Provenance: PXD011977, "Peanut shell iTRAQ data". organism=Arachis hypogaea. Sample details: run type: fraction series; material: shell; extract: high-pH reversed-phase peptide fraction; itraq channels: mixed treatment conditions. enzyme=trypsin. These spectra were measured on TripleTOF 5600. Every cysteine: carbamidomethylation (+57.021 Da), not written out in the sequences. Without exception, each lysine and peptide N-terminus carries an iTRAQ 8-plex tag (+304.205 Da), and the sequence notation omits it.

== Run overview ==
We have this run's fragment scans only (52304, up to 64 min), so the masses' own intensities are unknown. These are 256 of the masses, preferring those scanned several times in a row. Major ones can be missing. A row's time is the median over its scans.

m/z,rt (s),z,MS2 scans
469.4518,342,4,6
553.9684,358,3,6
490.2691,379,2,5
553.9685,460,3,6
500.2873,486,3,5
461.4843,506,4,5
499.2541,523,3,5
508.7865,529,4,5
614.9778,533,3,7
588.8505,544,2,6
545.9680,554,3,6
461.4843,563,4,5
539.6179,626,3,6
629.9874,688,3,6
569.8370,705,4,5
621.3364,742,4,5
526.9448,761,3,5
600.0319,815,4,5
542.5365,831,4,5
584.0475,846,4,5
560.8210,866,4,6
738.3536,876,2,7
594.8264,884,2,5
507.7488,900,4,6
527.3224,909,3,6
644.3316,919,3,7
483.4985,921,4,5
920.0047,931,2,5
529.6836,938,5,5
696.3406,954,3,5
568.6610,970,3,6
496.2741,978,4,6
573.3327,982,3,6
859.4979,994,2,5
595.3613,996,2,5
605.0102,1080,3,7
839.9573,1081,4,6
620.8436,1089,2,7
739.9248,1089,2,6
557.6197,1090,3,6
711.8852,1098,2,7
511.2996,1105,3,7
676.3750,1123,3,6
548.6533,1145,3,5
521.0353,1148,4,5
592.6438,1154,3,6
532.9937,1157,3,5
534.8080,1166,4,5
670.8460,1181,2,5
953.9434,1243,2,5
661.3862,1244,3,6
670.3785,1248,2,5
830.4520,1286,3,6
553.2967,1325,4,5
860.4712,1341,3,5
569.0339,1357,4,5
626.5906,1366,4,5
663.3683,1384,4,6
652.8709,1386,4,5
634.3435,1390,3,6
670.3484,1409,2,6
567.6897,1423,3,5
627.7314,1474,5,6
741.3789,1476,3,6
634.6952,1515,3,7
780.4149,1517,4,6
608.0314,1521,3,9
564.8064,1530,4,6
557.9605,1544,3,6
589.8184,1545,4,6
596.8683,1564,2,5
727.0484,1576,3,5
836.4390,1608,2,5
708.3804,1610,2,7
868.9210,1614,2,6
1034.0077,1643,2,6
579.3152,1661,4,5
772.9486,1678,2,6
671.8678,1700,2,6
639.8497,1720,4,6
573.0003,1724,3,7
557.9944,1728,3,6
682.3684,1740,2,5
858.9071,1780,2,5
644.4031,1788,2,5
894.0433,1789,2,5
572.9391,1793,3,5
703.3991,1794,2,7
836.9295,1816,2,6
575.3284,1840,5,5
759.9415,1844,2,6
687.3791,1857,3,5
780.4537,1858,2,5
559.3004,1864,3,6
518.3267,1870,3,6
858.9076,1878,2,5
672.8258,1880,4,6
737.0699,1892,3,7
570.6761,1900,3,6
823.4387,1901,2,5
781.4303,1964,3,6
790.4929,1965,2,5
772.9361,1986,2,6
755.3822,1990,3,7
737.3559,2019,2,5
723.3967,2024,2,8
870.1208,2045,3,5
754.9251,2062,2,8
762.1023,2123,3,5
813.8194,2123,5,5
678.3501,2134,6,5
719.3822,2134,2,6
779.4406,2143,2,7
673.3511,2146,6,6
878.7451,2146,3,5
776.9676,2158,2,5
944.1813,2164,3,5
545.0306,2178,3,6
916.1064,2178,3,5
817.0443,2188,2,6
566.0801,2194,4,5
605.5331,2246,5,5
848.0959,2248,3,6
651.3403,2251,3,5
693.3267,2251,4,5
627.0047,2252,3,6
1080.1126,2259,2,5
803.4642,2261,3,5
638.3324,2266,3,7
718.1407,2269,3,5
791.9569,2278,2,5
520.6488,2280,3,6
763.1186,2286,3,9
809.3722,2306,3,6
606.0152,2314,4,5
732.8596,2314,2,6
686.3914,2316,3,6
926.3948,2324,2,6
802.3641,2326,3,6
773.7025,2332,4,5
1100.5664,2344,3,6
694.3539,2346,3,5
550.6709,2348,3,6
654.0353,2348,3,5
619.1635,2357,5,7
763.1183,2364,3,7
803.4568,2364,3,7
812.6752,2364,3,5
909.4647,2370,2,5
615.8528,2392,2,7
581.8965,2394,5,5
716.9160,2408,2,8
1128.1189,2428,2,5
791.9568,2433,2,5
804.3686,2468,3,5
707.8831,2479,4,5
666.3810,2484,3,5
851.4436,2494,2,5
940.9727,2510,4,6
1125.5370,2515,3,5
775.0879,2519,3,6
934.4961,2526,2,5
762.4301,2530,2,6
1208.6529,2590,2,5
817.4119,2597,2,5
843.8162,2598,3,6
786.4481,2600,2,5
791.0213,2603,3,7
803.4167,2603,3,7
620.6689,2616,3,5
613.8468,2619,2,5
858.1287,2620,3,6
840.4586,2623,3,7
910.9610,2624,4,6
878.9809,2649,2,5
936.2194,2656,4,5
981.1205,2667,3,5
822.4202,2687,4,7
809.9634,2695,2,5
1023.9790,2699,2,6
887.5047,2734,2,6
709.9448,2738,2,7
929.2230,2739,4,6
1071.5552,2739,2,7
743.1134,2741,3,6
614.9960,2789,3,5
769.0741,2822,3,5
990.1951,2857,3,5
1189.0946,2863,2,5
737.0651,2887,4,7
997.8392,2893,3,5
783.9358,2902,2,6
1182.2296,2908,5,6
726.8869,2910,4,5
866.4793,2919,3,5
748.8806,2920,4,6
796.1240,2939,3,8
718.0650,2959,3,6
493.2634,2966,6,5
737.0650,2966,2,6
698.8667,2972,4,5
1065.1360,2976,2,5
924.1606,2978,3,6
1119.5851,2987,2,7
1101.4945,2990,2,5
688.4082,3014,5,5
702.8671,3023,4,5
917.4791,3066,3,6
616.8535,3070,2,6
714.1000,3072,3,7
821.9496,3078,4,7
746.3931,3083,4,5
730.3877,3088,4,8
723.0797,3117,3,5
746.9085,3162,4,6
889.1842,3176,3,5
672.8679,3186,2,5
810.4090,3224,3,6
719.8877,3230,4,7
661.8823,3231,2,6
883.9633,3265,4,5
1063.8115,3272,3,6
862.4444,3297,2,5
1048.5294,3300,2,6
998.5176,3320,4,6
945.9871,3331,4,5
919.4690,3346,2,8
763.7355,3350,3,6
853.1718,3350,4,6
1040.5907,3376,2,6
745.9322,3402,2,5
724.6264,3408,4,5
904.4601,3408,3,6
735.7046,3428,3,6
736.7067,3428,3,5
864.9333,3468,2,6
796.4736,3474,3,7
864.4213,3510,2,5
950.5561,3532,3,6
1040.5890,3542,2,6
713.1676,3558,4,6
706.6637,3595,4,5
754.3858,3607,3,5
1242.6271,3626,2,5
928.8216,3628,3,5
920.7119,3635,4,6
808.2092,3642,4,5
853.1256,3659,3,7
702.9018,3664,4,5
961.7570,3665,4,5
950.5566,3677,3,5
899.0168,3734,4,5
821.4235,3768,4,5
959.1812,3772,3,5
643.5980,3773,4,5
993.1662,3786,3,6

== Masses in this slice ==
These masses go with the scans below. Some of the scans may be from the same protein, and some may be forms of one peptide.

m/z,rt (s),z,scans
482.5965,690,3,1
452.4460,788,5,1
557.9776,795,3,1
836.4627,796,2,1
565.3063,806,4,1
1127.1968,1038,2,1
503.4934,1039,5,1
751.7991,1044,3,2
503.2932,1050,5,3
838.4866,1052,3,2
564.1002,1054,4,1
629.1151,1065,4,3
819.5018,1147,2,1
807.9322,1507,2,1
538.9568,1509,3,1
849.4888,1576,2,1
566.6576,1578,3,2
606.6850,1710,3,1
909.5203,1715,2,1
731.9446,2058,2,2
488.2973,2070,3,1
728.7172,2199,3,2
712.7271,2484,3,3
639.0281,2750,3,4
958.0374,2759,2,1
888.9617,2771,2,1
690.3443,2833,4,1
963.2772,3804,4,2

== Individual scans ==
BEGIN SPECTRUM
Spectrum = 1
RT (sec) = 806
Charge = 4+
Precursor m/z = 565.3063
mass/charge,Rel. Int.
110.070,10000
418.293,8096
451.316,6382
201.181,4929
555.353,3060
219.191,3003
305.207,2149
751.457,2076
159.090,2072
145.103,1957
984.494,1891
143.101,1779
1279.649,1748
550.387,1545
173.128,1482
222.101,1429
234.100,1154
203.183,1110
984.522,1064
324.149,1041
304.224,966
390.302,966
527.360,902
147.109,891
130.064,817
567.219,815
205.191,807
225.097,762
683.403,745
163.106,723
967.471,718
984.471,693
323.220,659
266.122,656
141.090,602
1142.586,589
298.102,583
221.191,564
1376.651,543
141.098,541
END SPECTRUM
Assigned peaks:
| m/z | ion |
|---|---|
| 451.316 | y1 |
| 550.387 | y2 |
| 751.457 | y5 |
| 418.293 | b1 |
| 555.353 | b2 |
| 683.403 | b3 |
| 984.494 | b6 |
| 967.471 | b6-17 |
| 1376.651 | b9-18 |
| 390.302 | a1 |
| 527.360 | a2 |
| 225.097 | HS internal |
| 266.122 | HQ internal |
| 110.070 | immonium H |
| 159.090 | immonium W |
Top hit: LHQGEDWHSIGGSVK
Confidence in the match: 99%
From: Bet v I/Major latex protein domain-containing protein (Ahy_A08g040489, A0A445BZQ8)

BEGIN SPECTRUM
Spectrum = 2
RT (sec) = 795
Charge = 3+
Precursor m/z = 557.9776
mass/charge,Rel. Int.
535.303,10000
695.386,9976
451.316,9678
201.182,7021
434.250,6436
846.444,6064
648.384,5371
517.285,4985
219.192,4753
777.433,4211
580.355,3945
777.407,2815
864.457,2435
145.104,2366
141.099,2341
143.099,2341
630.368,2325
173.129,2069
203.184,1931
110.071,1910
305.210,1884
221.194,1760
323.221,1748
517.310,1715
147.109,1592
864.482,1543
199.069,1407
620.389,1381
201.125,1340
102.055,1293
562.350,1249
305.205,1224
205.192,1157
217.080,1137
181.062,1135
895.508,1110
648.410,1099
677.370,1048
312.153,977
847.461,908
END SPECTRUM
Assigned peaks:
| m/z | ion |
|---|---|
| 451.316 | y1 |
| 580.355 | y2 |
| 695.386 | y3 |
| 895.508 | y5 |
| 434.250 | b1 |
| 535.303 | b2 |
| 648.384 | b3 |
| 777.433 | b4 |
| 864.457 | b5 |
| 562.350 | y2-18 |
| 677.370 | y3-18 |
| 517.285 | b2-18 |
| 630.368 | b3-18 |
| 846.444 | b5-18 |
| 620.389 | a3 |
| 199.069 | ES-18 internal |
| 217.080 | ES internal |
| 102.055 | immonium E |
| 305.210 | tag ion |
Top hit: ETIESIDEK
Confidence in the match: 99%
From: Bet v I/Major latex protein domain-containing protein (Ahy_A08g040489, A0A445BZQ8)

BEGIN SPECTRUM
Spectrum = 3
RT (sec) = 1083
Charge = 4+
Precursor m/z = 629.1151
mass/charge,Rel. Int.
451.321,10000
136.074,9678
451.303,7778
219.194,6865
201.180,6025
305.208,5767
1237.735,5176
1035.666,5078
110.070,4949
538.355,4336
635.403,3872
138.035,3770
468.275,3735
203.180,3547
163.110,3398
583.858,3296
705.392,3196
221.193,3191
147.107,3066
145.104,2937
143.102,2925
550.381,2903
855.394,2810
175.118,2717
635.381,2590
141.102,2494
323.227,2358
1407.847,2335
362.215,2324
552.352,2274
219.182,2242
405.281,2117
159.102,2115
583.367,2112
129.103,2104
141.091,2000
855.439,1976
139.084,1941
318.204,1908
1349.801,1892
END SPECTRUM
Assigned peaks:
| m/z | ion |
|---|---|
| 451.321 | y1 |
| 538.355 | y2 |
| 635.403 | y3 |
| 318.204 | y3^2+ |
| 1035.666 | b4 |
| 583.858 | b5^2+ |
| 1237.735 | b6 |
| 1407.847 | b8 |
Top hit: KQAVMAIGVDEQPSK
Confidence in the match: 98%
From: D-3-phosphoglycerate dehydrogenase (Ahy_B09g099960, A0A444XV99)

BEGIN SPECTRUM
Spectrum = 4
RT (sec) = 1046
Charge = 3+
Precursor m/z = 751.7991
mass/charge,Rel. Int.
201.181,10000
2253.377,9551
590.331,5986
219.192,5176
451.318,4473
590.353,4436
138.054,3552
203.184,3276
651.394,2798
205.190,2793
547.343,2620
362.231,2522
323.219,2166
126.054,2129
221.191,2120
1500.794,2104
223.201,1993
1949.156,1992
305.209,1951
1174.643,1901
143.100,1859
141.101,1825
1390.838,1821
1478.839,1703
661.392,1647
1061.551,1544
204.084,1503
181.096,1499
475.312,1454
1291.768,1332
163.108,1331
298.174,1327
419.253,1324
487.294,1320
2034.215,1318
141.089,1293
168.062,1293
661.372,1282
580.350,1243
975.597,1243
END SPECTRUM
Assigned peaks:
| m/z | ion |
|---|---|
| 451.318 | y1 |
| 580.350 | y2 |
| 651.394 | y3 |
| 362.231 | b1 |
| 475.312 | b2 |
| 590.353 | b3 |
| 661.392 | b4 |
| 547.343 | b5^2+ |
| 1291.768 | b7 |
| 1390.838 | b8 |
| 2253.377 | precursor |
| 298.174 | PTV internal |
| 305.209 | tag ion |
Top hit: GLDAKPTVLVAEK
Confidence in the match: 99%
From: D-3-phosphoglycerate dehydrogenase (Ahy_B09g099960, A0A444XV99)

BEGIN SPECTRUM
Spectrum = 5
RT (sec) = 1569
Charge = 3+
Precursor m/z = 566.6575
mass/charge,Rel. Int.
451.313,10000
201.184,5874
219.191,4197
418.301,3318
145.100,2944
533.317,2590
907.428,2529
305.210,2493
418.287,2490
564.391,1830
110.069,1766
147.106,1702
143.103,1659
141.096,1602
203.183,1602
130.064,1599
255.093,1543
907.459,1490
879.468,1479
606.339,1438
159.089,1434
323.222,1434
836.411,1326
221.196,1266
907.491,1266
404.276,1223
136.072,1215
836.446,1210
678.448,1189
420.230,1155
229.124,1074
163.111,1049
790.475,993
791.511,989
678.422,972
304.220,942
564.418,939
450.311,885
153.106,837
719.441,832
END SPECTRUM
Assigned peaks:
| m/z | ion |
|---|---|
| 451.313 | y1 |
| 564.391 | y2 |
| 678.448 | y3 |
| 418.301 | b1 |
| 533.317 | b2 |
| 836.411 | b5 |
| 907.459 | b6 |
| 305.210 | tag ion |
Top hit: IDMDGALNLK
Confidence in the match: 99%
From: RING-type E3 ubiquitin transferase (Ahy_A10g047014, A0A445B1C0)

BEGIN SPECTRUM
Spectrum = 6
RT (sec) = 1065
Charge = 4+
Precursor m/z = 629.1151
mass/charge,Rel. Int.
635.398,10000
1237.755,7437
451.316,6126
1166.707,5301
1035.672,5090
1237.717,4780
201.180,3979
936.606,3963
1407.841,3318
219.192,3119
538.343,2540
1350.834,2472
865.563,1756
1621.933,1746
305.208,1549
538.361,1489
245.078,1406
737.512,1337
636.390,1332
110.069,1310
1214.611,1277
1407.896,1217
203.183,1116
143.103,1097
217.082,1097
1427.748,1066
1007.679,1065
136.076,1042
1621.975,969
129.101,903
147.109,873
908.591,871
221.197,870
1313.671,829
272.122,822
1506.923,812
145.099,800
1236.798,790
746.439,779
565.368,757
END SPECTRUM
The same precursor as scan 3 and at about the same time. Shared peaks include that scan's b4, b6, b8, y1, y2 and y3.
Assigned peaks:
| m/z | ion |
|---|---|
| 451.316 | y1 |
| 538.343 | y2 |
| 635.398 | y3 |
| 737.512 | b1 |
| 865.563 | b2 |
| 936.606 | b3 |
| 1035.672 | b4 |
| 1166.707 | b5 |
| 1237.755 | b6 |
| 1350.834 | b7 |
| 1407.841 | b8 |
| 1506.923 | b9 |
| 1621.975 | b10 |
| 746.439 | y4-17 |
| 1007.679 | a4 |
| 217.082 | DE-28 internal |
| 245.078 | DE internal |
| 272.122 | GVD internal |
Top hit: KQAVMAIGVDEQPSK
Confidence in the match: 99%
From: D-3-phosphoglycerate dehydrogenase (Ahy_B09g099960, A0A444XV99)

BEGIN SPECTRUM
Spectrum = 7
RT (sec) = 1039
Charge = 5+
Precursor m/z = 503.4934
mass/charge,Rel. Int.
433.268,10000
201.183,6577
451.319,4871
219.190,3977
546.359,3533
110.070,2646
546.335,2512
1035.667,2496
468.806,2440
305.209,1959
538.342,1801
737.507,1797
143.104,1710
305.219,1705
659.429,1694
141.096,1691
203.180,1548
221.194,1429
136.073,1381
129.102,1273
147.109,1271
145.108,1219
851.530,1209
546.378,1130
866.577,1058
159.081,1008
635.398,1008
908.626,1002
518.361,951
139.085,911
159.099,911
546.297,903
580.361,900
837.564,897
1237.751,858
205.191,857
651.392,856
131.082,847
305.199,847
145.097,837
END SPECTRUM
The same neutral mass as scan 3, in a different charge state. Shared peaks include scan 3's b4, b6, y1, y2 and y3.
Assigned peaks:
| m/z | ion |
|---|---|
| 451.319 | y1 |
| 538.342 | y2 |
| 635.398 | y3 |
| 737.507 | b1 |
| 468.806 | b3^2+ |
| 1035.667 | b4 |
| 1237.751 | b6 |
| 837.564 | a2 |
| 305.209 | tag ion |
Top hit: KQAVMAIGVDEQPSK
Confidence in the match: 99%
From: D-3-phosphoglycerate dehydrogenase (Ahy_B09g099960, A0A444XV99)

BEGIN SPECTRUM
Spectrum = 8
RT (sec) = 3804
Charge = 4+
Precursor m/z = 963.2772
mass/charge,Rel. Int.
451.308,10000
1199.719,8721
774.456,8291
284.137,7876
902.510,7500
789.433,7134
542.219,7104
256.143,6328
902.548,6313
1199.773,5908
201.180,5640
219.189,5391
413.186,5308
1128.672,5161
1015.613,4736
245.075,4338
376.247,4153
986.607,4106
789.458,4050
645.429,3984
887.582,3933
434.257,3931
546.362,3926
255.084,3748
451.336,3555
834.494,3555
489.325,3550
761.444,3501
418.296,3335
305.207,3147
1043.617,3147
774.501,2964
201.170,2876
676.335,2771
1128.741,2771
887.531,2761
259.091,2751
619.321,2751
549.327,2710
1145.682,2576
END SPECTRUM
Assigned peaks:
| m/z | ion |
|---|---|
| 451.308 | y1 |
| 834.494 | y5 |
| 1145.682 | y8 |
| 376.247 | b1 |
| 489.325 | b2 |
| 546.362 | b3 |
| 645.429 | b4 |
| 774.456 | b5 |
| 887.531 | b6 |
| 986.607 | b7 |
| 1043.617 | b8 |
| 1128.672 | y8-17 |
Top hit: AIGVELVGFDEAIATADFISLHMPLTPATNK
Confidence in the match: 90%
From: D-3-phosphoglycerate dehydrogenase (Ahy_B09g099960, A0A444XV99)

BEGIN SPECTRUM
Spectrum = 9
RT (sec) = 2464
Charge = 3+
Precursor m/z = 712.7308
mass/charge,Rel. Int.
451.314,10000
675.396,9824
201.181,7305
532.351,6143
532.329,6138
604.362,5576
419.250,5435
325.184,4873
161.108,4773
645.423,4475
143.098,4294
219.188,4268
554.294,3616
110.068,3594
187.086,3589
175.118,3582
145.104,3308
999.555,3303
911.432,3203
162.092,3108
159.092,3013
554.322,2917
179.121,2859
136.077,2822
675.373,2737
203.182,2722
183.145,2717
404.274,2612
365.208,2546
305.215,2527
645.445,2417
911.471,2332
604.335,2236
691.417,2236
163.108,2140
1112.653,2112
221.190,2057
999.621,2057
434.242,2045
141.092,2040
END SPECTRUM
Assigned peaks:
| m/z | ion |
|---|---|
| 175.118 | y1 |
| 554.294 | y4 |
| 911.471 | y7 |
| 604.362 | b3 |
| 675.396 | b4 |
| 1112.653 | b8 |
Top hit: EGLAPINLIIEN[Deamidated]ELHR
Confidence in the match: 55%
From: Branched-chain-amino-acid aminotransferase (Ahy_B05g079749, A0A444ZAT6), if the peptide is right

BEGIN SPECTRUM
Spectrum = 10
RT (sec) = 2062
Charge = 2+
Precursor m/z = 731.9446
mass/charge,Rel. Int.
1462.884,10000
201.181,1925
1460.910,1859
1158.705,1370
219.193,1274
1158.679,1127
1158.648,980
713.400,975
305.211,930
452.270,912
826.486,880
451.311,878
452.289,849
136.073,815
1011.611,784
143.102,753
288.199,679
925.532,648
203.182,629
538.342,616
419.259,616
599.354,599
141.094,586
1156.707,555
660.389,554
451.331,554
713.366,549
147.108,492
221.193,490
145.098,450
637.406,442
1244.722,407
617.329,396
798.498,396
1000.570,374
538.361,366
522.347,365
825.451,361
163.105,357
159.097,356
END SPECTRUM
Assigned peaks:
| m/z | ion |
|---|---|
| 451.311 | y1 |
| 538.342 | y2 |
| 637.406 | y3 |
| 1011.611 | y6 |
| 452.289 | b1 |
| 599.354 | b2 |
| 713.400 | b3 |
| 826.486 | b4 |
| 925.532 | b5 |
| 1462.884 | precursor |
| 305.211 | tag ion |
Top hit: FFNLVSK
Confidence in the match: 99%
From: Bet v I/Major latex protein domain-containing protein (Ahy_A08g040489, A0A445BZQ8)

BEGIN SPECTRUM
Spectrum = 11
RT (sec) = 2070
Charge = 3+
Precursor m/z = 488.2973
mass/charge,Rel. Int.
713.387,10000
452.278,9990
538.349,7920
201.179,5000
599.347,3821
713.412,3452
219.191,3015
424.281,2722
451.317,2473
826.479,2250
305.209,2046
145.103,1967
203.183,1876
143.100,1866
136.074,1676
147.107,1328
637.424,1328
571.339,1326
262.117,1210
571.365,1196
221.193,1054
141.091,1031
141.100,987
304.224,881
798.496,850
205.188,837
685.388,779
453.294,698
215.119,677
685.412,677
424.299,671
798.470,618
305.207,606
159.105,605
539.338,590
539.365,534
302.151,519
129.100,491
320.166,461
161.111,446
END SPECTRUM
Same neutral mass as scan 10, in a different charge state and at about the same time. The peaks in common include scan 10's b1, b2, b3, b4, y1 and y2.
Assigned peaks:
| m/z | ion |
|---|---|
| 451.317 | y1 |
| 538.349 | y2 |
| 637.424 | y3 |
| 452.278 | b1 |
| 599.347 | b2 |
| 713.387 | b3 |
| 826.479 | b4 |
| 424.281 | a1 |
| 571.365 | a2 |
| 685.388 | a3 |
| 262.117 | FN internal |
| 305.209 | tag ion |
Top hit: FFNLVSK
Confidence in the match: 99%
From: Bet v I/Major latex protein domain-containing protein (Ahy_A08g040489, A0A445BZQ8)

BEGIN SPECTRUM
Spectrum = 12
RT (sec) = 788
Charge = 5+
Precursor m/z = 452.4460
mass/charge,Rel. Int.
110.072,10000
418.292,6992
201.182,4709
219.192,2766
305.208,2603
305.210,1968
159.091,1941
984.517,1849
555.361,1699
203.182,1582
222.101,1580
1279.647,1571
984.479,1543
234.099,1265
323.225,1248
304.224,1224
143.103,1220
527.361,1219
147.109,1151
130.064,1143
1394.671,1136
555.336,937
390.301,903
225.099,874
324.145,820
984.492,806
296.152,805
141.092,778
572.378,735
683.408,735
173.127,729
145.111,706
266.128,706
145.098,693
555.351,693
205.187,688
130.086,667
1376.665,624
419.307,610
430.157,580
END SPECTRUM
The same neutral mass as scan 1, at another charge and at about the same time. Shared peaks include scan 1's b1, b2, b3 and b6.
Assigned peaks:
| m/z | ion |
|---|---|
| 418.292 | b1 |
| 555.351 | b2 |
| 683.408 | b3 |
| 984.492 | b6 |
| 1394.671 | b9 |
| 1376.665 | b9-18 |
| 390.301 | a1 |
| 527.361 | a2 |
| 225.099 | HS internal |
| 324.145 | WH internal |
| 110.072 | immonium H |
| 159.091 | immonium W |
| 305.210 | tag ion |
Top hit: LHQGEDWHSIGGSVK
Confidence in the match: 90%
From: Bet v I/Major latex protein domain-containing protein (Ahy_A08g040489, A0A445BZQ8)

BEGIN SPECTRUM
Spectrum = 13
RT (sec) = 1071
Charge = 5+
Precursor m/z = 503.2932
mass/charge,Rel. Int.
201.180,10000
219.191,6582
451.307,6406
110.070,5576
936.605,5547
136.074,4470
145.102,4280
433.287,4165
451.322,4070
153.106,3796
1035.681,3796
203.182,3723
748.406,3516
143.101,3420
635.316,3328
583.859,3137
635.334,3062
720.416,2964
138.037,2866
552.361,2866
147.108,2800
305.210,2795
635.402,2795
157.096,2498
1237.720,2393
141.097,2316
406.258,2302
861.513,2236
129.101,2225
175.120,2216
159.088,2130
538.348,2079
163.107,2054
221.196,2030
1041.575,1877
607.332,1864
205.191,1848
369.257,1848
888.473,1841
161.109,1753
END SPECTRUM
Assigned peaks:
| m/z | ion |
|---|---|
| 451.322 | y1 |
| 538.348 | y2 |
| 635.402 | y3 |
| 888.473 | y14^2+ |
| 369.257 | b1^2+ |
| 433.287 | b2^2+ |
| 936.605 | b3 |
| 1035.681 | b4 |
| 305.210 | tag ion |
Top hit: KQAVM[Oxidation]AIGVDEQ[Ammonia-loss]PSK
Confidence in the match: 50%
From: D-3-phosphoglycerate dehydrogenase (Ahy_B09g099960, A0A444XV99), if the peptide is right

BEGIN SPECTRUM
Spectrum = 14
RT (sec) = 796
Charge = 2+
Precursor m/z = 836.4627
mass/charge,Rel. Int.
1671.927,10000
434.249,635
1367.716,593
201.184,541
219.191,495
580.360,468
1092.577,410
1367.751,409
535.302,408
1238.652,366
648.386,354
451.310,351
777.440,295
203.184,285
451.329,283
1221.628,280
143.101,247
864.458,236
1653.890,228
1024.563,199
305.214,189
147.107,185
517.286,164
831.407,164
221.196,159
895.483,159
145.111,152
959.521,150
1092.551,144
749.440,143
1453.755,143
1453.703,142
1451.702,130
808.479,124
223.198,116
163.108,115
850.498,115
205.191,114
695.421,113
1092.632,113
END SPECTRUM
The same neutral mass as scan 2, at another charge and at about the same time. The peaks in common include that scan's b1, b2, b3, b4, b5, y1 and y2.
Assigned peaks:
| m/z | ion |
|---|---|
| 451.310 | y1 |
| 580.360 | y2 |
| 808.479 | y4 |
| 1024.563 | y6 |
| 434.249 | b1 |
| 535.302 | b2 |
| 648.386 | b3 |
| 777.440 | b4 |
| 864.458 | b5 |
| 1092.577 | b7 |
| 1221.628 | b8 |
| 517.286 | b2-18 |
| 959.521 | b6-18 |
| 1671.927 | precursor |
| 305.214 | tag ion |
Top hit: ETIESIDEK
Confidence in the match: 99%
From: Bet v I/Major latex protein domain-containing protein (Ahy_A08g040489, A0A445BZQ8)

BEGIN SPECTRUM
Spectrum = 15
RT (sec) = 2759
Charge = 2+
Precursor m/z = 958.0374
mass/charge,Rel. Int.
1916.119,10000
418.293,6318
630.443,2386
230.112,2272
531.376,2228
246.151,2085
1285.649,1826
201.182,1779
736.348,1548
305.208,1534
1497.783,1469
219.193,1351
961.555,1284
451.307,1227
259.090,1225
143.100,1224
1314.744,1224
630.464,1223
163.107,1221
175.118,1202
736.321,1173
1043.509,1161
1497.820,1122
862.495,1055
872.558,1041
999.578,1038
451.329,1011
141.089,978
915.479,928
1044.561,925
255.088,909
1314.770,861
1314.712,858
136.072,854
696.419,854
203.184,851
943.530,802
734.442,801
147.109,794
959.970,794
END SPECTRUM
Assigned peaks:
| m/z | ion |
|---|---|
| 175.118 | y1 |
| 736.348 | y6 |
| 1043.509 | y9 |
| 1285.649 | y11 |
| 1497.783 | y13 |
| 418.293 | b1 |
| 531.376 | b2 |
| 630.443 | b3 |
Top hit: ILVIEGLHPMFDAR
Confidence in the match: 90%
From: Phosphoribulokinase (Ahy_Scaffold1g107368, A0A444WVJ5)

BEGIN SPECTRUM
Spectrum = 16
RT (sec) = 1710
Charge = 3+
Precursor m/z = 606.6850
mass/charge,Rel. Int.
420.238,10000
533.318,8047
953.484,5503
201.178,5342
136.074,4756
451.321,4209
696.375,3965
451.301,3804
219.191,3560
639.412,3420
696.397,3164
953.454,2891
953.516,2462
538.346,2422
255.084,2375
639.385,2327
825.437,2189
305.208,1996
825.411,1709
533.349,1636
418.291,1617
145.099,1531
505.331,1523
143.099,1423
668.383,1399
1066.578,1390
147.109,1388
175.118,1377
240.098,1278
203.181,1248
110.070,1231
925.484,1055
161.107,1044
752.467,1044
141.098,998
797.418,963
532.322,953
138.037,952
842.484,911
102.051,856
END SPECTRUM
Assigned peaks:
| m/z | ion |
|---|---|
| 451.321 | y1 |
| 538.346 | y2 |
| 752.467 | y4 |
| 420.238 | b1 |
| 533.318 | b2 |
| 696.397 | b3 |
| 825.437 | b4 |
| 953.484 | b5 |
| 1066.578 | b6 |
| 505.331 | a2 |
| 668.383 | a3 |
| 925.484 | a5 |
| 136.074 | immonium Y |
Top hit: DLYEQIITSK
Confidence in the match: 99%
From: Phosphoribulokinase (Ahy_Scaffold1g107368, A0A444WVJ5)

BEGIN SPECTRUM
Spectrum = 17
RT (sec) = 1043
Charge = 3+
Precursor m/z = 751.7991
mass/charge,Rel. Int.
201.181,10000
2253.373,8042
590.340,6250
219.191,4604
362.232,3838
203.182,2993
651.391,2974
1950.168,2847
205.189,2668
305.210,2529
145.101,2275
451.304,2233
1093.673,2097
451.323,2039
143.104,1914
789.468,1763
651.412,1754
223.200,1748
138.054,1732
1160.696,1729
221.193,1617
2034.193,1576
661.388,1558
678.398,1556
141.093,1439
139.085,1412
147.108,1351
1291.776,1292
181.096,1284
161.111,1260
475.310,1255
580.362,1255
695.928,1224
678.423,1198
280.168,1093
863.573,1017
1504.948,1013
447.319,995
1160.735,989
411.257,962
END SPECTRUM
Same precursor as scan 4 and at about the same time. The peaks in common include scan 4's b1, b2, b3, b4, b7, y1, y2 and y3.
Assigned peaks:
| m/z | ion |
|---|---|
| 451.323 | y1 |
| 580.362 | y2 |
| 651.391 | y3 |
| 1160.735 | y8 |
| 362.232 | b1 |
| 475.310 | b2 |
| 590.340 | b3 |
| 661.388 | b4 |
| 1093.673 | b5 |
| 1291.776 | b7 |
| 695.928 | b8^2+ |
| 447.319 | a2 |
| 2253.373 | precursor |
| 411.257 | PTVL internal |
| 305.210 | tag ion |
Top hit: GLDAKPTVLVAEK
Confidence in the match: 99%
From: D-3-phosphoglycerate dehydrogenase (Ahy_B09g099960, A0A444XV99)

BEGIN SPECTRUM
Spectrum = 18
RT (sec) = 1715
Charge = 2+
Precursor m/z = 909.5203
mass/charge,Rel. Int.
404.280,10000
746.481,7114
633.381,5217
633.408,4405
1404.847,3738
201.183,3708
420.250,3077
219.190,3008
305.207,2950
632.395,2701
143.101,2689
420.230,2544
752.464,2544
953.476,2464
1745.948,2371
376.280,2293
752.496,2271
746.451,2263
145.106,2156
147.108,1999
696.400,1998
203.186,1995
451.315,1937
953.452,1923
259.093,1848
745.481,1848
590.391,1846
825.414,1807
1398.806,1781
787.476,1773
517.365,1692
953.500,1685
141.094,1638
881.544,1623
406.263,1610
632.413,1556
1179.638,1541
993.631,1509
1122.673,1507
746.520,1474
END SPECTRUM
The same neutral mass as scan 16, in a different charge state and at about the same time. Shared peaks include that scan's b3, b5 and y1.
Assigned peaks:
| m/z | ion |
|---|---|
| 451.315 | y1 |
| 752.496 | y4 |
| 993.631 | y6 |
| 1122.673 | y7 |
| 1398.806 | y9 |
| 420.250 | b1 |
| 696.400 | b3 |
| 825.414 | b4 |
| 953.500 | b5 |
| 1179.638 | b7 |
Top hit: DLYEQIITSK
Confidence in the match: 99%
From: Phosphoribulokinase (Ahy_Scaffold1g107368, A0A444WVJ5)

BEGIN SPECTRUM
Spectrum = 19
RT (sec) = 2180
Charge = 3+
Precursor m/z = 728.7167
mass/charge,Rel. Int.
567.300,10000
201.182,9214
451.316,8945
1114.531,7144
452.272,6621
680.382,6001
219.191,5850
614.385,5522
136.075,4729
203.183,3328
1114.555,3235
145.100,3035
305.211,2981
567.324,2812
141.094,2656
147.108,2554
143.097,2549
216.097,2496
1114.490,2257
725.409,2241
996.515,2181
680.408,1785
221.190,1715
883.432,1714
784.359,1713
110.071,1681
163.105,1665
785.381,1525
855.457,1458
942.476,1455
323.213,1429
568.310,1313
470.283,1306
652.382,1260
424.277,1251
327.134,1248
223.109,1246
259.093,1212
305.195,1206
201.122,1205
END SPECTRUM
Assigned peaks:
| m/z | ion |
|---|---|
| 451.316 | y1 |
| 614.385 | y2 |
| 452.272 | b1 |
| 567.300 | b2 |
| 680.382 | b3 |
| 942.476 | b5 |
| 1114.531 | b7 |
| 725.409 | y3-17 |
| 424.277 | a1 |
| 652.382 | a3 |
| 136.075 | immonium Y |
| 305.211 | tag ion |
Top hit: FN[Deamidated]LFDGDISQQYK
Confidence in the match: 99%
From: Bet v I/Major latex protein domain-containing protein (Ahy_A08g040489, A0A445BZQ8)

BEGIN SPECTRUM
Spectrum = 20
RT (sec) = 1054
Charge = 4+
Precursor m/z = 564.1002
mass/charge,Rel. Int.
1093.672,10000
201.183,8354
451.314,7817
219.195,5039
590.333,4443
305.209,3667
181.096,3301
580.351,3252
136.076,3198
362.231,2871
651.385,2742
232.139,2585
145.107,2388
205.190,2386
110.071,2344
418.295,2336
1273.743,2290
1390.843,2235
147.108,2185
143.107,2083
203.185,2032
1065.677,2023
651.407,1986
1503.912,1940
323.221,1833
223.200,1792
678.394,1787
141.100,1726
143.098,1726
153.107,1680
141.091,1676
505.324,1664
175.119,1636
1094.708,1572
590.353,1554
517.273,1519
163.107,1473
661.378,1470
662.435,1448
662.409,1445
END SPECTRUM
The same neutral mass as scan 4, in a different charge state and at about the same time. Recurring here: scan 4's b1, b4, b8, y1, y2 and y3.
Assigned peaks:
| m/z | ion |
|---|---|
| 451.314 | y1 |
| 580.351 | y2 |
| 651.385 | y3 |
| 362.231 | b1 |
| 590.333 | b3 |
| 661.378 | b4 |
| 1093.672 | b5 |
| 1390.843 | b8 |
| 1503.912 | b9 |
| 1273.743 | b7-18 |
| 1065.677 | a5 |
| 305.209 | tag ion |
Top hit: GLDAKPTVLVAEK
Confidence in the match: 99%
From: D-3-phosphoglycerate dehydrogenase (Ahy_B09g099960, A0A444XV99)

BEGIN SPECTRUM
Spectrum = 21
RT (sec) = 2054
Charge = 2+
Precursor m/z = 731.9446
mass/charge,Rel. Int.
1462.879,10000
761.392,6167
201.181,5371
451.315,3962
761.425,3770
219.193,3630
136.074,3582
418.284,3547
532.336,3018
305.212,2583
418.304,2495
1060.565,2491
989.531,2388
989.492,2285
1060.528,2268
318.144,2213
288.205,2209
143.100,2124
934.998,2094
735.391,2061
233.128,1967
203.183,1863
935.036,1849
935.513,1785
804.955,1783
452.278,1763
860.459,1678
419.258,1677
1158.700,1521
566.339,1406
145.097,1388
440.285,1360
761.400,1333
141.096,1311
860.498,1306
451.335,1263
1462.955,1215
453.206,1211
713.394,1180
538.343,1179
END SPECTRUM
Same precursor as scan 10 and at about the same time. Shared peaks include scan 10's b1, b3, y1 and y2.
Assigned peaks:
| m/z | ion |
|---|---|
| 451.315 | y1 |
| 538.343 | y2 |
| 452.278 | b1 |
| 713.394 | b3 |
| 1462.879 | precursor |
| 305.212 | tag ion |
Top hit: FFNLVSK
Confidence in the match: 90%
From: Bet v I/Major latex protein domain-containing protein (Ahy_A08g040489, A0A445BZQ8)

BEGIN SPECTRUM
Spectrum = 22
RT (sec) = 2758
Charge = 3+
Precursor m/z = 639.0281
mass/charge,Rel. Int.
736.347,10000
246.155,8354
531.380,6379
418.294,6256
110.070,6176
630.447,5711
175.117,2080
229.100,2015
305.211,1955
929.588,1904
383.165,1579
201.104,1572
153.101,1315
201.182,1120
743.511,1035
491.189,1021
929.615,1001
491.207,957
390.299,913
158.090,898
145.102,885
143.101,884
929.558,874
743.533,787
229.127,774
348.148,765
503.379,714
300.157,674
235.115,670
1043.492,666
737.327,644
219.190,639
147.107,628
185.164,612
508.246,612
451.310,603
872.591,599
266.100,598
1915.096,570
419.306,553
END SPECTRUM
The same neutral mass as scan 15, in a different charge state and at about the same time. Recurring here: scan 15's b1, b2, b3, y1, y6 and y9.
Assigned peaks:
| m/z | ion |
|---|---|
| 175.117 | y1 |
| 246.155 | y2 |
| 508.246 | y4 |
| 736.347 | y6 |
| 1043.492 | y9 |
| 418.294 | b1 |
| 531.380 | b2 |
| 630.447 | b3 |
| 743.533 | b4 |
| 872.591 | b5 |
| 929.588 | b6 |
| 158.090 | y1-17 |
| 229.127 | y2-17 |
| 390.299 | a1 |
| 503.379 | a2 |
| 201.104 | PM-28 internal |
| 229.100 | PM internal |
| 110.070 | immonium H |
| 305.211 | tag ion |
Top hit: ILVIEGLHPMFDAR
Confidence in the match: 99%
From: Phosphoribulokinase (Ahy_Scaffold1g107368, A0A444WVJ5)

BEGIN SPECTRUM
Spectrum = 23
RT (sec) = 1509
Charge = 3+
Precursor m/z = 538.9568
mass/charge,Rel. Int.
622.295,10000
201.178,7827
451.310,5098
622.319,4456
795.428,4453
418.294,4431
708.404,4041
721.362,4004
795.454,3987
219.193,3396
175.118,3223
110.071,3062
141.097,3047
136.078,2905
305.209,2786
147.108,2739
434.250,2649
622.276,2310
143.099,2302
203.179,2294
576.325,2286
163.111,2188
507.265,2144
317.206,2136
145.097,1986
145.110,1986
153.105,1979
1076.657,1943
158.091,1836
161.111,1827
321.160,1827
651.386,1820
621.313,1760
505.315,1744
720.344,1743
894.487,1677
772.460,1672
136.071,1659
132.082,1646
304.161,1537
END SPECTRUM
Assigned peaks:
| m/z | ion |
|---|---|
| 175.118 | y1 |
| 651.386 | y5 |
| 708.404 | y6 |
| 795.428 | y7 |
| 894.487 | y8 |
| 507.265 | b2 |
| 622.295 | b3 |
| 721.362 | b4 |
| 158.091 | y1-17 |
| 321.160 | y2-17 |
| 136.078 | immonium Y |
| 305.209 | tag ion |
Top hit: SDDVVSGLSLYR
Confidence in the match: 99%
From: THO complex subunit 5B (Ahy_A07g034219, A0A445CBI3)

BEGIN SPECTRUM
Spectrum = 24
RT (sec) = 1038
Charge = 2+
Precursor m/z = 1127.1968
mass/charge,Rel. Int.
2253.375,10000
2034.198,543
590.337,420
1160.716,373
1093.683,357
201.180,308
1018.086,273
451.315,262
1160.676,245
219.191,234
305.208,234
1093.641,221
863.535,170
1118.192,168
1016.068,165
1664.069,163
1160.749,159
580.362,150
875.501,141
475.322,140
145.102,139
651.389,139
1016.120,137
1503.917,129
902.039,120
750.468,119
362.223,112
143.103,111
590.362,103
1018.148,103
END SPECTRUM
The same neutral mass as scan 4, in a different charge state and at about the same time. Shared peaks include that scan's b2, y1, y2 and y3.
Assigned peaks:
| m/z | ion |
|---|---|
| 451.315 | y1 |
| 580.362 | y2 |
| 651.389 | y3 |
| 750.468 | y4 |
| 863.535 | y5 |
| 1160.716 | y8 |
| 1664.069 | y10 |
| 475.322 | b2 |
| 590.337 | b3 |
| 1093.683 | b5 |
| 1503.917 | b9 |
| 902.039 | b12^2+ |
| 1118.192 | precursor-18^2+ |
| 2253.375 | precursor |
| 305.208 | tag ion |
Top hit: GLDAKPTVLVAEK
Confidence in the match: 99%
From: D-3-phosphoglycerate dehydrogenase (Ahy_B09g099960, A0A444XV99)

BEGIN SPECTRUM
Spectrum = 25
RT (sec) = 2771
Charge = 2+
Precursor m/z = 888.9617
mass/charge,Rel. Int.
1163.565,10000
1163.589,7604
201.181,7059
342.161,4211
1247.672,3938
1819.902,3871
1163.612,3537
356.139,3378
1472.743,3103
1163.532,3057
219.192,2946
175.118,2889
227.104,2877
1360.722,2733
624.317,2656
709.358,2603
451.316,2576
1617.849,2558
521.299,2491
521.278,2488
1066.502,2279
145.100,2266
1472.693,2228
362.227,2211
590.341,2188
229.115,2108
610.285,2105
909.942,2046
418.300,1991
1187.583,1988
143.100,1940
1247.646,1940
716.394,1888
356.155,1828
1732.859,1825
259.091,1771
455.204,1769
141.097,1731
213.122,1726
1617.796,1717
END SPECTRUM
Assigned peaks:
| m/z | ion |
|---|---|
| 175.118 | y1 |
| 1187.583 | y10 |
| 362.227 | b1 |
| 590.341 | b3 |
Top hit: GLDMLGYSLNSFR
Confidence in the match: 90%
From: Phthiocerol/phthiodiolone dimycocerosyl transferase C-terminal domain-containing protein (Ahy_A06g028252, A0A445CQR0)

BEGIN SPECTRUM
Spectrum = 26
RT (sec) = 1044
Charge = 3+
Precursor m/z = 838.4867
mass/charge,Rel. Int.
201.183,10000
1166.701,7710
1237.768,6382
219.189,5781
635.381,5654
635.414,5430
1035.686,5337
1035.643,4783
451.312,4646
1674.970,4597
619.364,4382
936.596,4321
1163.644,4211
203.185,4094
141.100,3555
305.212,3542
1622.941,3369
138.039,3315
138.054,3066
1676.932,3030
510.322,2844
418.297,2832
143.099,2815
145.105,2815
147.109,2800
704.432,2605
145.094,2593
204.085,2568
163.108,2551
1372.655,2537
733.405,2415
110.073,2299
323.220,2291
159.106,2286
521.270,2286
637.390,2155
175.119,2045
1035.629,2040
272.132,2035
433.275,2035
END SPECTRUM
The same neutral mass as scan 3, at another charge. Shared peaks include scan 3's b4, y1 and y3.
Assigned peaks:
| m/z | ion |
|---|---|
| 451.312 | y1 |
| 635.414 | y3 |
| 1163.644 | y8 |
| 936.596 | b3 |
| 1035.686 | b4 |
| 1166.701 | b5 |
| 1237.768 | b6 |
| 704.432 | b8^2+ |
| 305.212 | tag ion |
Top hit: KQAVMAIGVDEQPSK
Confidence in the match: 80%
Lower-ranked matches: QKAVMAIGVDEQPSK (20%)
These differ by one swap of neighbours.
From: D-3-phosphoglycerate dehydrogenase (Ahy_B09g099960, A0A444XV99), if the peptide is right

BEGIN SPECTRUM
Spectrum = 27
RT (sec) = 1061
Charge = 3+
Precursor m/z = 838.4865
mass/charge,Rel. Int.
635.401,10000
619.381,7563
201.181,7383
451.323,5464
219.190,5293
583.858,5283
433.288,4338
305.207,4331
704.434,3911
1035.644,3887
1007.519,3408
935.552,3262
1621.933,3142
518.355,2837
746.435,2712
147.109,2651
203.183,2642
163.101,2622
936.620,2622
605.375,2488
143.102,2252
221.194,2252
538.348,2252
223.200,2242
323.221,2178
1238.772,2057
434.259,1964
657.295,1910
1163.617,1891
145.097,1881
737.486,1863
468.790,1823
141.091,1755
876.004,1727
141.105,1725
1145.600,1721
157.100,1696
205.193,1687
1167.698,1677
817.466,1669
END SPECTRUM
The same neutral mass as scan 3, in a different charge state and at about the same time. The peaks in common include that scan's b5^2+, y1, y2 and y3.
Assigned peaks:
| m/z | ion |
|---|---|
| 451.323 | y1 |
| 538.348 | y2 |
| 635.401 | y3 |
| 1007.519 | y6 |
| 1163.617 | y8 |
| 433.288 | b2^2+ |
| 936.620 | b3 |
| 583.858 | b5^2+ |
| 619.381 | b6^2+ |
| 704.434 | b8^2+ |
| 1621.933 | b10 |
| 876.004 | b11^2+ |
| 746.435 | y4-17 |
| 1145.600 | y8-18 |
Top hit: KQAVMAIGVDEQPSK
Confidence in the match: 99%
From: D-3-phosphoglycerate dehydrogenase (Ahy_B09g099960, A0A444XV99)

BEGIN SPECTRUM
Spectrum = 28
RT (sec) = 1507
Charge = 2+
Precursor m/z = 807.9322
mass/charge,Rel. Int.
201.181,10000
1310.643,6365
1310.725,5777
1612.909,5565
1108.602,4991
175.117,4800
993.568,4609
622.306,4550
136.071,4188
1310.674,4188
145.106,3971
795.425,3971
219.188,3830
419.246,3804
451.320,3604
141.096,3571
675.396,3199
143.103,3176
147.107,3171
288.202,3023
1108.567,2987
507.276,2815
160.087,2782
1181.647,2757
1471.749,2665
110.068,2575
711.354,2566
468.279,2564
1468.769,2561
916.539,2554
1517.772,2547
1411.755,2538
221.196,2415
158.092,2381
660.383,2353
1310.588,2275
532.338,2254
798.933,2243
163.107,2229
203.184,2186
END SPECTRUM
Same neutral mass as scan 23, in a different charge state and at about the same time. Shared peaks include scan 23's b2, b3, y1 and y7.
Assigned peaks:
| m/z | ion |
|---|---|
| 175.117 | y1 |
| 795.425 | y7 |
| 993.568 | y9 |
| 1108.602 | y10 |
| 507.276 | b2 |
| 622.306 | b3 |
| 158.092 | y1-17 |
| 798.933 | precursor-18^2+ |
Top hit: SDDVVSGLSLYR
Confidence in the match: 90%
From: THO complex subunit 5B (Ahy_A07g034219, A0A445CBI3)

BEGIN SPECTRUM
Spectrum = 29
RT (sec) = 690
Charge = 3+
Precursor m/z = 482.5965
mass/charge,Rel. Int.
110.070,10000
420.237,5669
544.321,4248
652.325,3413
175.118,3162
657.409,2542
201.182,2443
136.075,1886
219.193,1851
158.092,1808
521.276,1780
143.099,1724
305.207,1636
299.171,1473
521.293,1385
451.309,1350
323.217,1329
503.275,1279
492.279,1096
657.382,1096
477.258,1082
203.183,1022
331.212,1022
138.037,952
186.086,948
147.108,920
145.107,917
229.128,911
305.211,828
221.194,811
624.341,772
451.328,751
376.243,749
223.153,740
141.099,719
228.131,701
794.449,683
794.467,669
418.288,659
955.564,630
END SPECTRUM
Assigned peaks:
| m/z | ion |
|---|---|
| 175.118 | y1 |
| 544.321 | y5 |
| 657.409 | y6 |
| 794.467 | y7 |
| 420.237 | b1 |
| 521.293 | b2 |
| 652.325 | b3 |
| 158.092 | y1-17 |
| 229.128 | y2-17 |
| 503.275 | b2-18 |
| 624.341 | a3 |
| 186.086 | NA internal |
| 299.171 | INA internal |
| 110.070 | immonium H |
| 305.211 | tag ion |
Top hit: DTMHINALAR
Confidence in the match: 99%
From: Lipoxygenase (Ahy_A09g042344, A0A445BFL9)

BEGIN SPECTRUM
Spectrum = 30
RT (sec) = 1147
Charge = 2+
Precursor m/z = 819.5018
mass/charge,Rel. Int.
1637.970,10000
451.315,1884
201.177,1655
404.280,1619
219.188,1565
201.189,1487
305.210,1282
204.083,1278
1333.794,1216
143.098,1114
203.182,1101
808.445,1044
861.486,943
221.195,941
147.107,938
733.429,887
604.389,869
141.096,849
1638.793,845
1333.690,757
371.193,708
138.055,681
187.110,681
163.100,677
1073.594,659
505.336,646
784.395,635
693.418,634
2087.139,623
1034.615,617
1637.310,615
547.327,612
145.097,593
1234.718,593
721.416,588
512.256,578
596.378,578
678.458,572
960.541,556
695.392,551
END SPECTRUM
Assigned peaks:
| m/z | ion |
|---|---|
| 451.315 | y1 |
| 678.458 | y3 |
| 1034.615 | y6 |
| 1234.718 | y8 |
| 404.280 | b1 |
| 505.336 | b2 |
| 604.389 | b3 |
| 733.429 | b4 |
| 861.486 | b5 |
| 960.541 | b6 |
| 305.210 | tag ion |
Top hit: VTVEQVINK
Confidence in the match: 99%
From: Conserved oligomeric Golgi complex subunit 5 (Ahy_A07g031409, A0A445C3T7)

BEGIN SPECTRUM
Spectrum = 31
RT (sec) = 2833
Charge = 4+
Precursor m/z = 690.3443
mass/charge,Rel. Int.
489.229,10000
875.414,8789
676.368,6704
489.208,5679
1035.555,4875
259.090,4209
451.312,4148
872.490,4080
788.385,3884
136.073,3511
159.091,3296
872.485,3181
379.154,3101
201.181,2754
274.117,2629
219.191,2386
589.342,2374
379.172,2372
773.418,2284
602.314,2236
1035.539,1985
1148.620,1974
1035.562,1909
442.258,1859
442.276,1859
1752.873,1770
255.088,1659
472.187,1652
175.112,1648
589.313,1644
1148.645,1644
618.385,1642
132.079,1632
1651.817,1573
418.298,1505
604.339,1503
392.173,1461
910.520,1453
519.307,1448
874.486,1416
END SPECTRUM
Assigned peaks:
| m/z | ion |
|---|---|
| 392.173 | y3 |
| 489.229 | y4 |
| 602.314 | y5 |
| 788.385 | y6 |
| 875.414 | y7 |
| 442.276 | b1 |
| 589.342 | b2 |
| 676.368 | b3 |
| 773.418 | b4 |
| 872.490 | b5 |
| 1035.555 | b6 |
| 1148.645 | b7 |
| 1651.817 | b12-18 |
| 1752.873 | b13-18 |
| 274.117 | SW internal |
| 136.073 | immonium Y |
| 159.091 | immonium W |
Top hit: HFSPVYLFDDGSTISWIPCGR
Confidence in the match: 99%
From: Phosphoribulokinase (Ahy_Scaffold1g107368, A0A444WVJ5)

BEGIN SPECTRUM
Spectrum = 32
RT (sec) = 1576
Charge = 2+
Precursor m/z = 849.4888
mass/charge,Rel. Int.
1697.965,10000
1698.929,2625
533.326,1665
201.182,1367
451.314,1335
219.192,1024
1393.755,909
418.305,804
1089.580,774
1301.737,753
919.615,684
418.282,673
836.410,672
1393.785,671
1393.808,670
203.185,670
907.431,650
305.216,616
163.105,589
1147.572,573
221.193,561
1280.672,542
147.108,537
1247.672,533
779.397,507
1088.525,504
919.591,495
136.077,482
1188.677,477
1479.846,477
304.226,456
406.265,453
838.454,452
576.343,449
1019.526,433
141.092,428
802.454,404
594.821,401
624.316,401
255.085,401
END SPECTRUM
Same neutral mass as scan 5, in a different charge state and at about the same time. Recurring here: that scan's b1, b2, b5 and y1.
Assigned peaks:
| m/z | ion |
|---|---|
| 451.314 | y1 |
| 919.591 | y6 |
| 1280.672 | y9 |
| 418.305 | b1 |
| 533.326 | b2 |
| 779.397 | b4 |
| 836.410 | b5 |
| 1247.672 | b9 |
| 305.216 | tag ion |
Top hit: IDMDGALNLK
Confidence in the match: 99%
From: RING-type E3 ubiquitin transferase (Ahy_A10g047014, A0A445B1C0)

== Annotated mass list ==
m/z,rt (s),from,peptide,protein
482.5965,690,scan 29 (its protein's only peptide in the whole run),DTMHINALAR,Lipoxygenase (A0A445BFL9) (rests on one peptide)
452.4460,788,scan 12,LHQGEDWHSIGGSVK,Bet v I/Major latex protein domain-containing protein (A0A445BZQ8)
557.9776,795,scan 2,ETIESIDEK,Bet v I/Major latex protein domain-containing protein (A0A445BZQ8)
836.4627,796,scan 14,ETIESIDEK,Bet v I/Major latex protein domain-containing protein (A0A445BZQ8)
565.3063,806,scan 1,LHQGEDWHSIGGSVK,Bet v I/Major latex protein domain-containing protein (A0A445BZQ8)
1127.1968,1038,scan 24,GLDAKPTVLVAEK,D-3-phosphoglycerate dehydrogenase (A0A444XV99)
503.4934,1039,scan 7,KQAVMAIGVDEQPSK,D-3-phosphoglycerate dehydrogenase (A0A444XV99)
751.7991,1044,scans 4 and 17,GLDAKPTVLVAEK,D-3-phosphoglycerate dehydrogenase (A0A444XV99)
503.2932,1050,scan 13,KQAVM[Oxidation]AIGVDEQ[Ammonia-loss]PSK (only a guess),"D-3-phosphoglycerate dehydrogenase (A0A444XV99), if the peptide is right"
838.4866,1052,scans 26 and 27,KQAVMAIGVDEQPSK,D-3-phosphoglycerate dehydrogenase (A0A444XV99)
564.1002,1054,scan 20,GLDAKPTVLVAEK,D-3-phosphoglycerate dehydrogenase (A0A444XV99)
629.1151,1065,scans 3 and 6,KQAVMAIGVDEQPSK,D-3-phosphoglycerate dehydrogenase (A0A444XV99)
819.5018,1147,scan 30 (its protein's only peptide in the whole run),VTVEQVINK,Conserved oligomeric Golgi complex subunit 5 (A0A445C3T7) (rests on one peptide)
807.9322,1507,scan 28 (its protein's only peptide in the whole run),SDDVVSGLSLYR,THO complex subunit 5B (A0A445CBI3) (rests on one peptide)
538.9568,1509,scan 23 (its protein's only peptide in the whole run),SDDVVSGLSLYR,THO complex subunit 5B (A0A445CBI3) (rests on one peptide)
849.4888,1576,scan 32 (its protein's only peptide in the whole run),IDMDGALNLK,RING-type E3 ubiquitin transferase (A0A445B1C0) (rests on one peptide)
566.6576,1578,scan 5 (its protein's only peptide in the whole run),IDMDGALNLK,RING-type E3 ubiquitin transferase (A0A445B1C0) (rests on one peptide)
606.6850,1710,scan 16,DLYEQIITSK,Phosphoribulokinase (A0A444WVJ5)
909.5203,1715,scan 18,DLYEQIITSK,Phosphoribulokinase (A0A444WVJ5)
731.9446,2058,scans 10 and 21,FFNLVSK,Bet v I/Major latex protein domain-containing protein (A0A445BZQ8)
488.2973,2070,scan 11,FFNLVSK,Bet v I/Major latex protein domain-containing protein (A0A445BZQ8)
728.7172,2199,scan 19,FN[Deamidated]LFDGDISQQYK,Bet v I/Major latex protein domain-containing protein (A0A445BZQ8)
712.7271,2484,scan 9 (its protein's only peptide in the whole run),EGLAPINLIIEN[Deamidated]ELHR (uncertain),"Branched-chain-amino-acid aminotransferase (A0A444ZAT6), if the peptide is right (rests on one peptide)"
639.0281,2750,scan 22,ILVIEGLHPMFDAR,Phosphoribulokinase (A0A444WVJ5)
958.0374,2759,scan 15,ILVIEGLHPMFDAR,Phosphoribulokinase (A0A444WVJ5)
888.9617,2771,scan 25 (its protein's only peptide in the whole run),GLDMLGYSLNSFR,Phthiocerol/phthiodiolone dimycocerosyl transferase C-terminal domain-containing protein (A0A445CQR0) (rests on one peptide)
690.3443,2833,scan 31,HFSPVYLFDDGSTISWIPCGR,Phosphoribulokinase (A0A444WVJ5)
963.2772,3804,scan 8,AIGVELVGFDEAIATADFISLHMPLTPATNK,D-3-phosphoglycerate dehydrogenase (A0A444XV99)

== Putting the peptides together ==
- Scans 1, 2, 10, 11, 12, 14, 19 and 21: 4 peptides of Bet v I/Major latex protein domain-containing protein (Ahy_A08g040489, A0A445BZQ8). These scans cover residues 20-26, 43-57, 72-80 and 86-98 of its 153 residues.
- Scans 3, 4, 6, 7, 8, 17, 20, 24 and 27: 3 peptides of D-3-phosphoglycerate dehydrogenase (Ahy_B09g099960, A0A444XV99). These scans cover residues 53-65, 236-266 and 565-579 of its 599 residues. Scans 13 and 26 may belong here too.
- Scans 15, 16, 18, 22 and 31: 3 peptides of Phosphoribulokinase (Ahy_Scaffold1g107368, A0A444WVJ5). These scans cover residues 181-194, 286-306 and 392-401 of its 411 residues.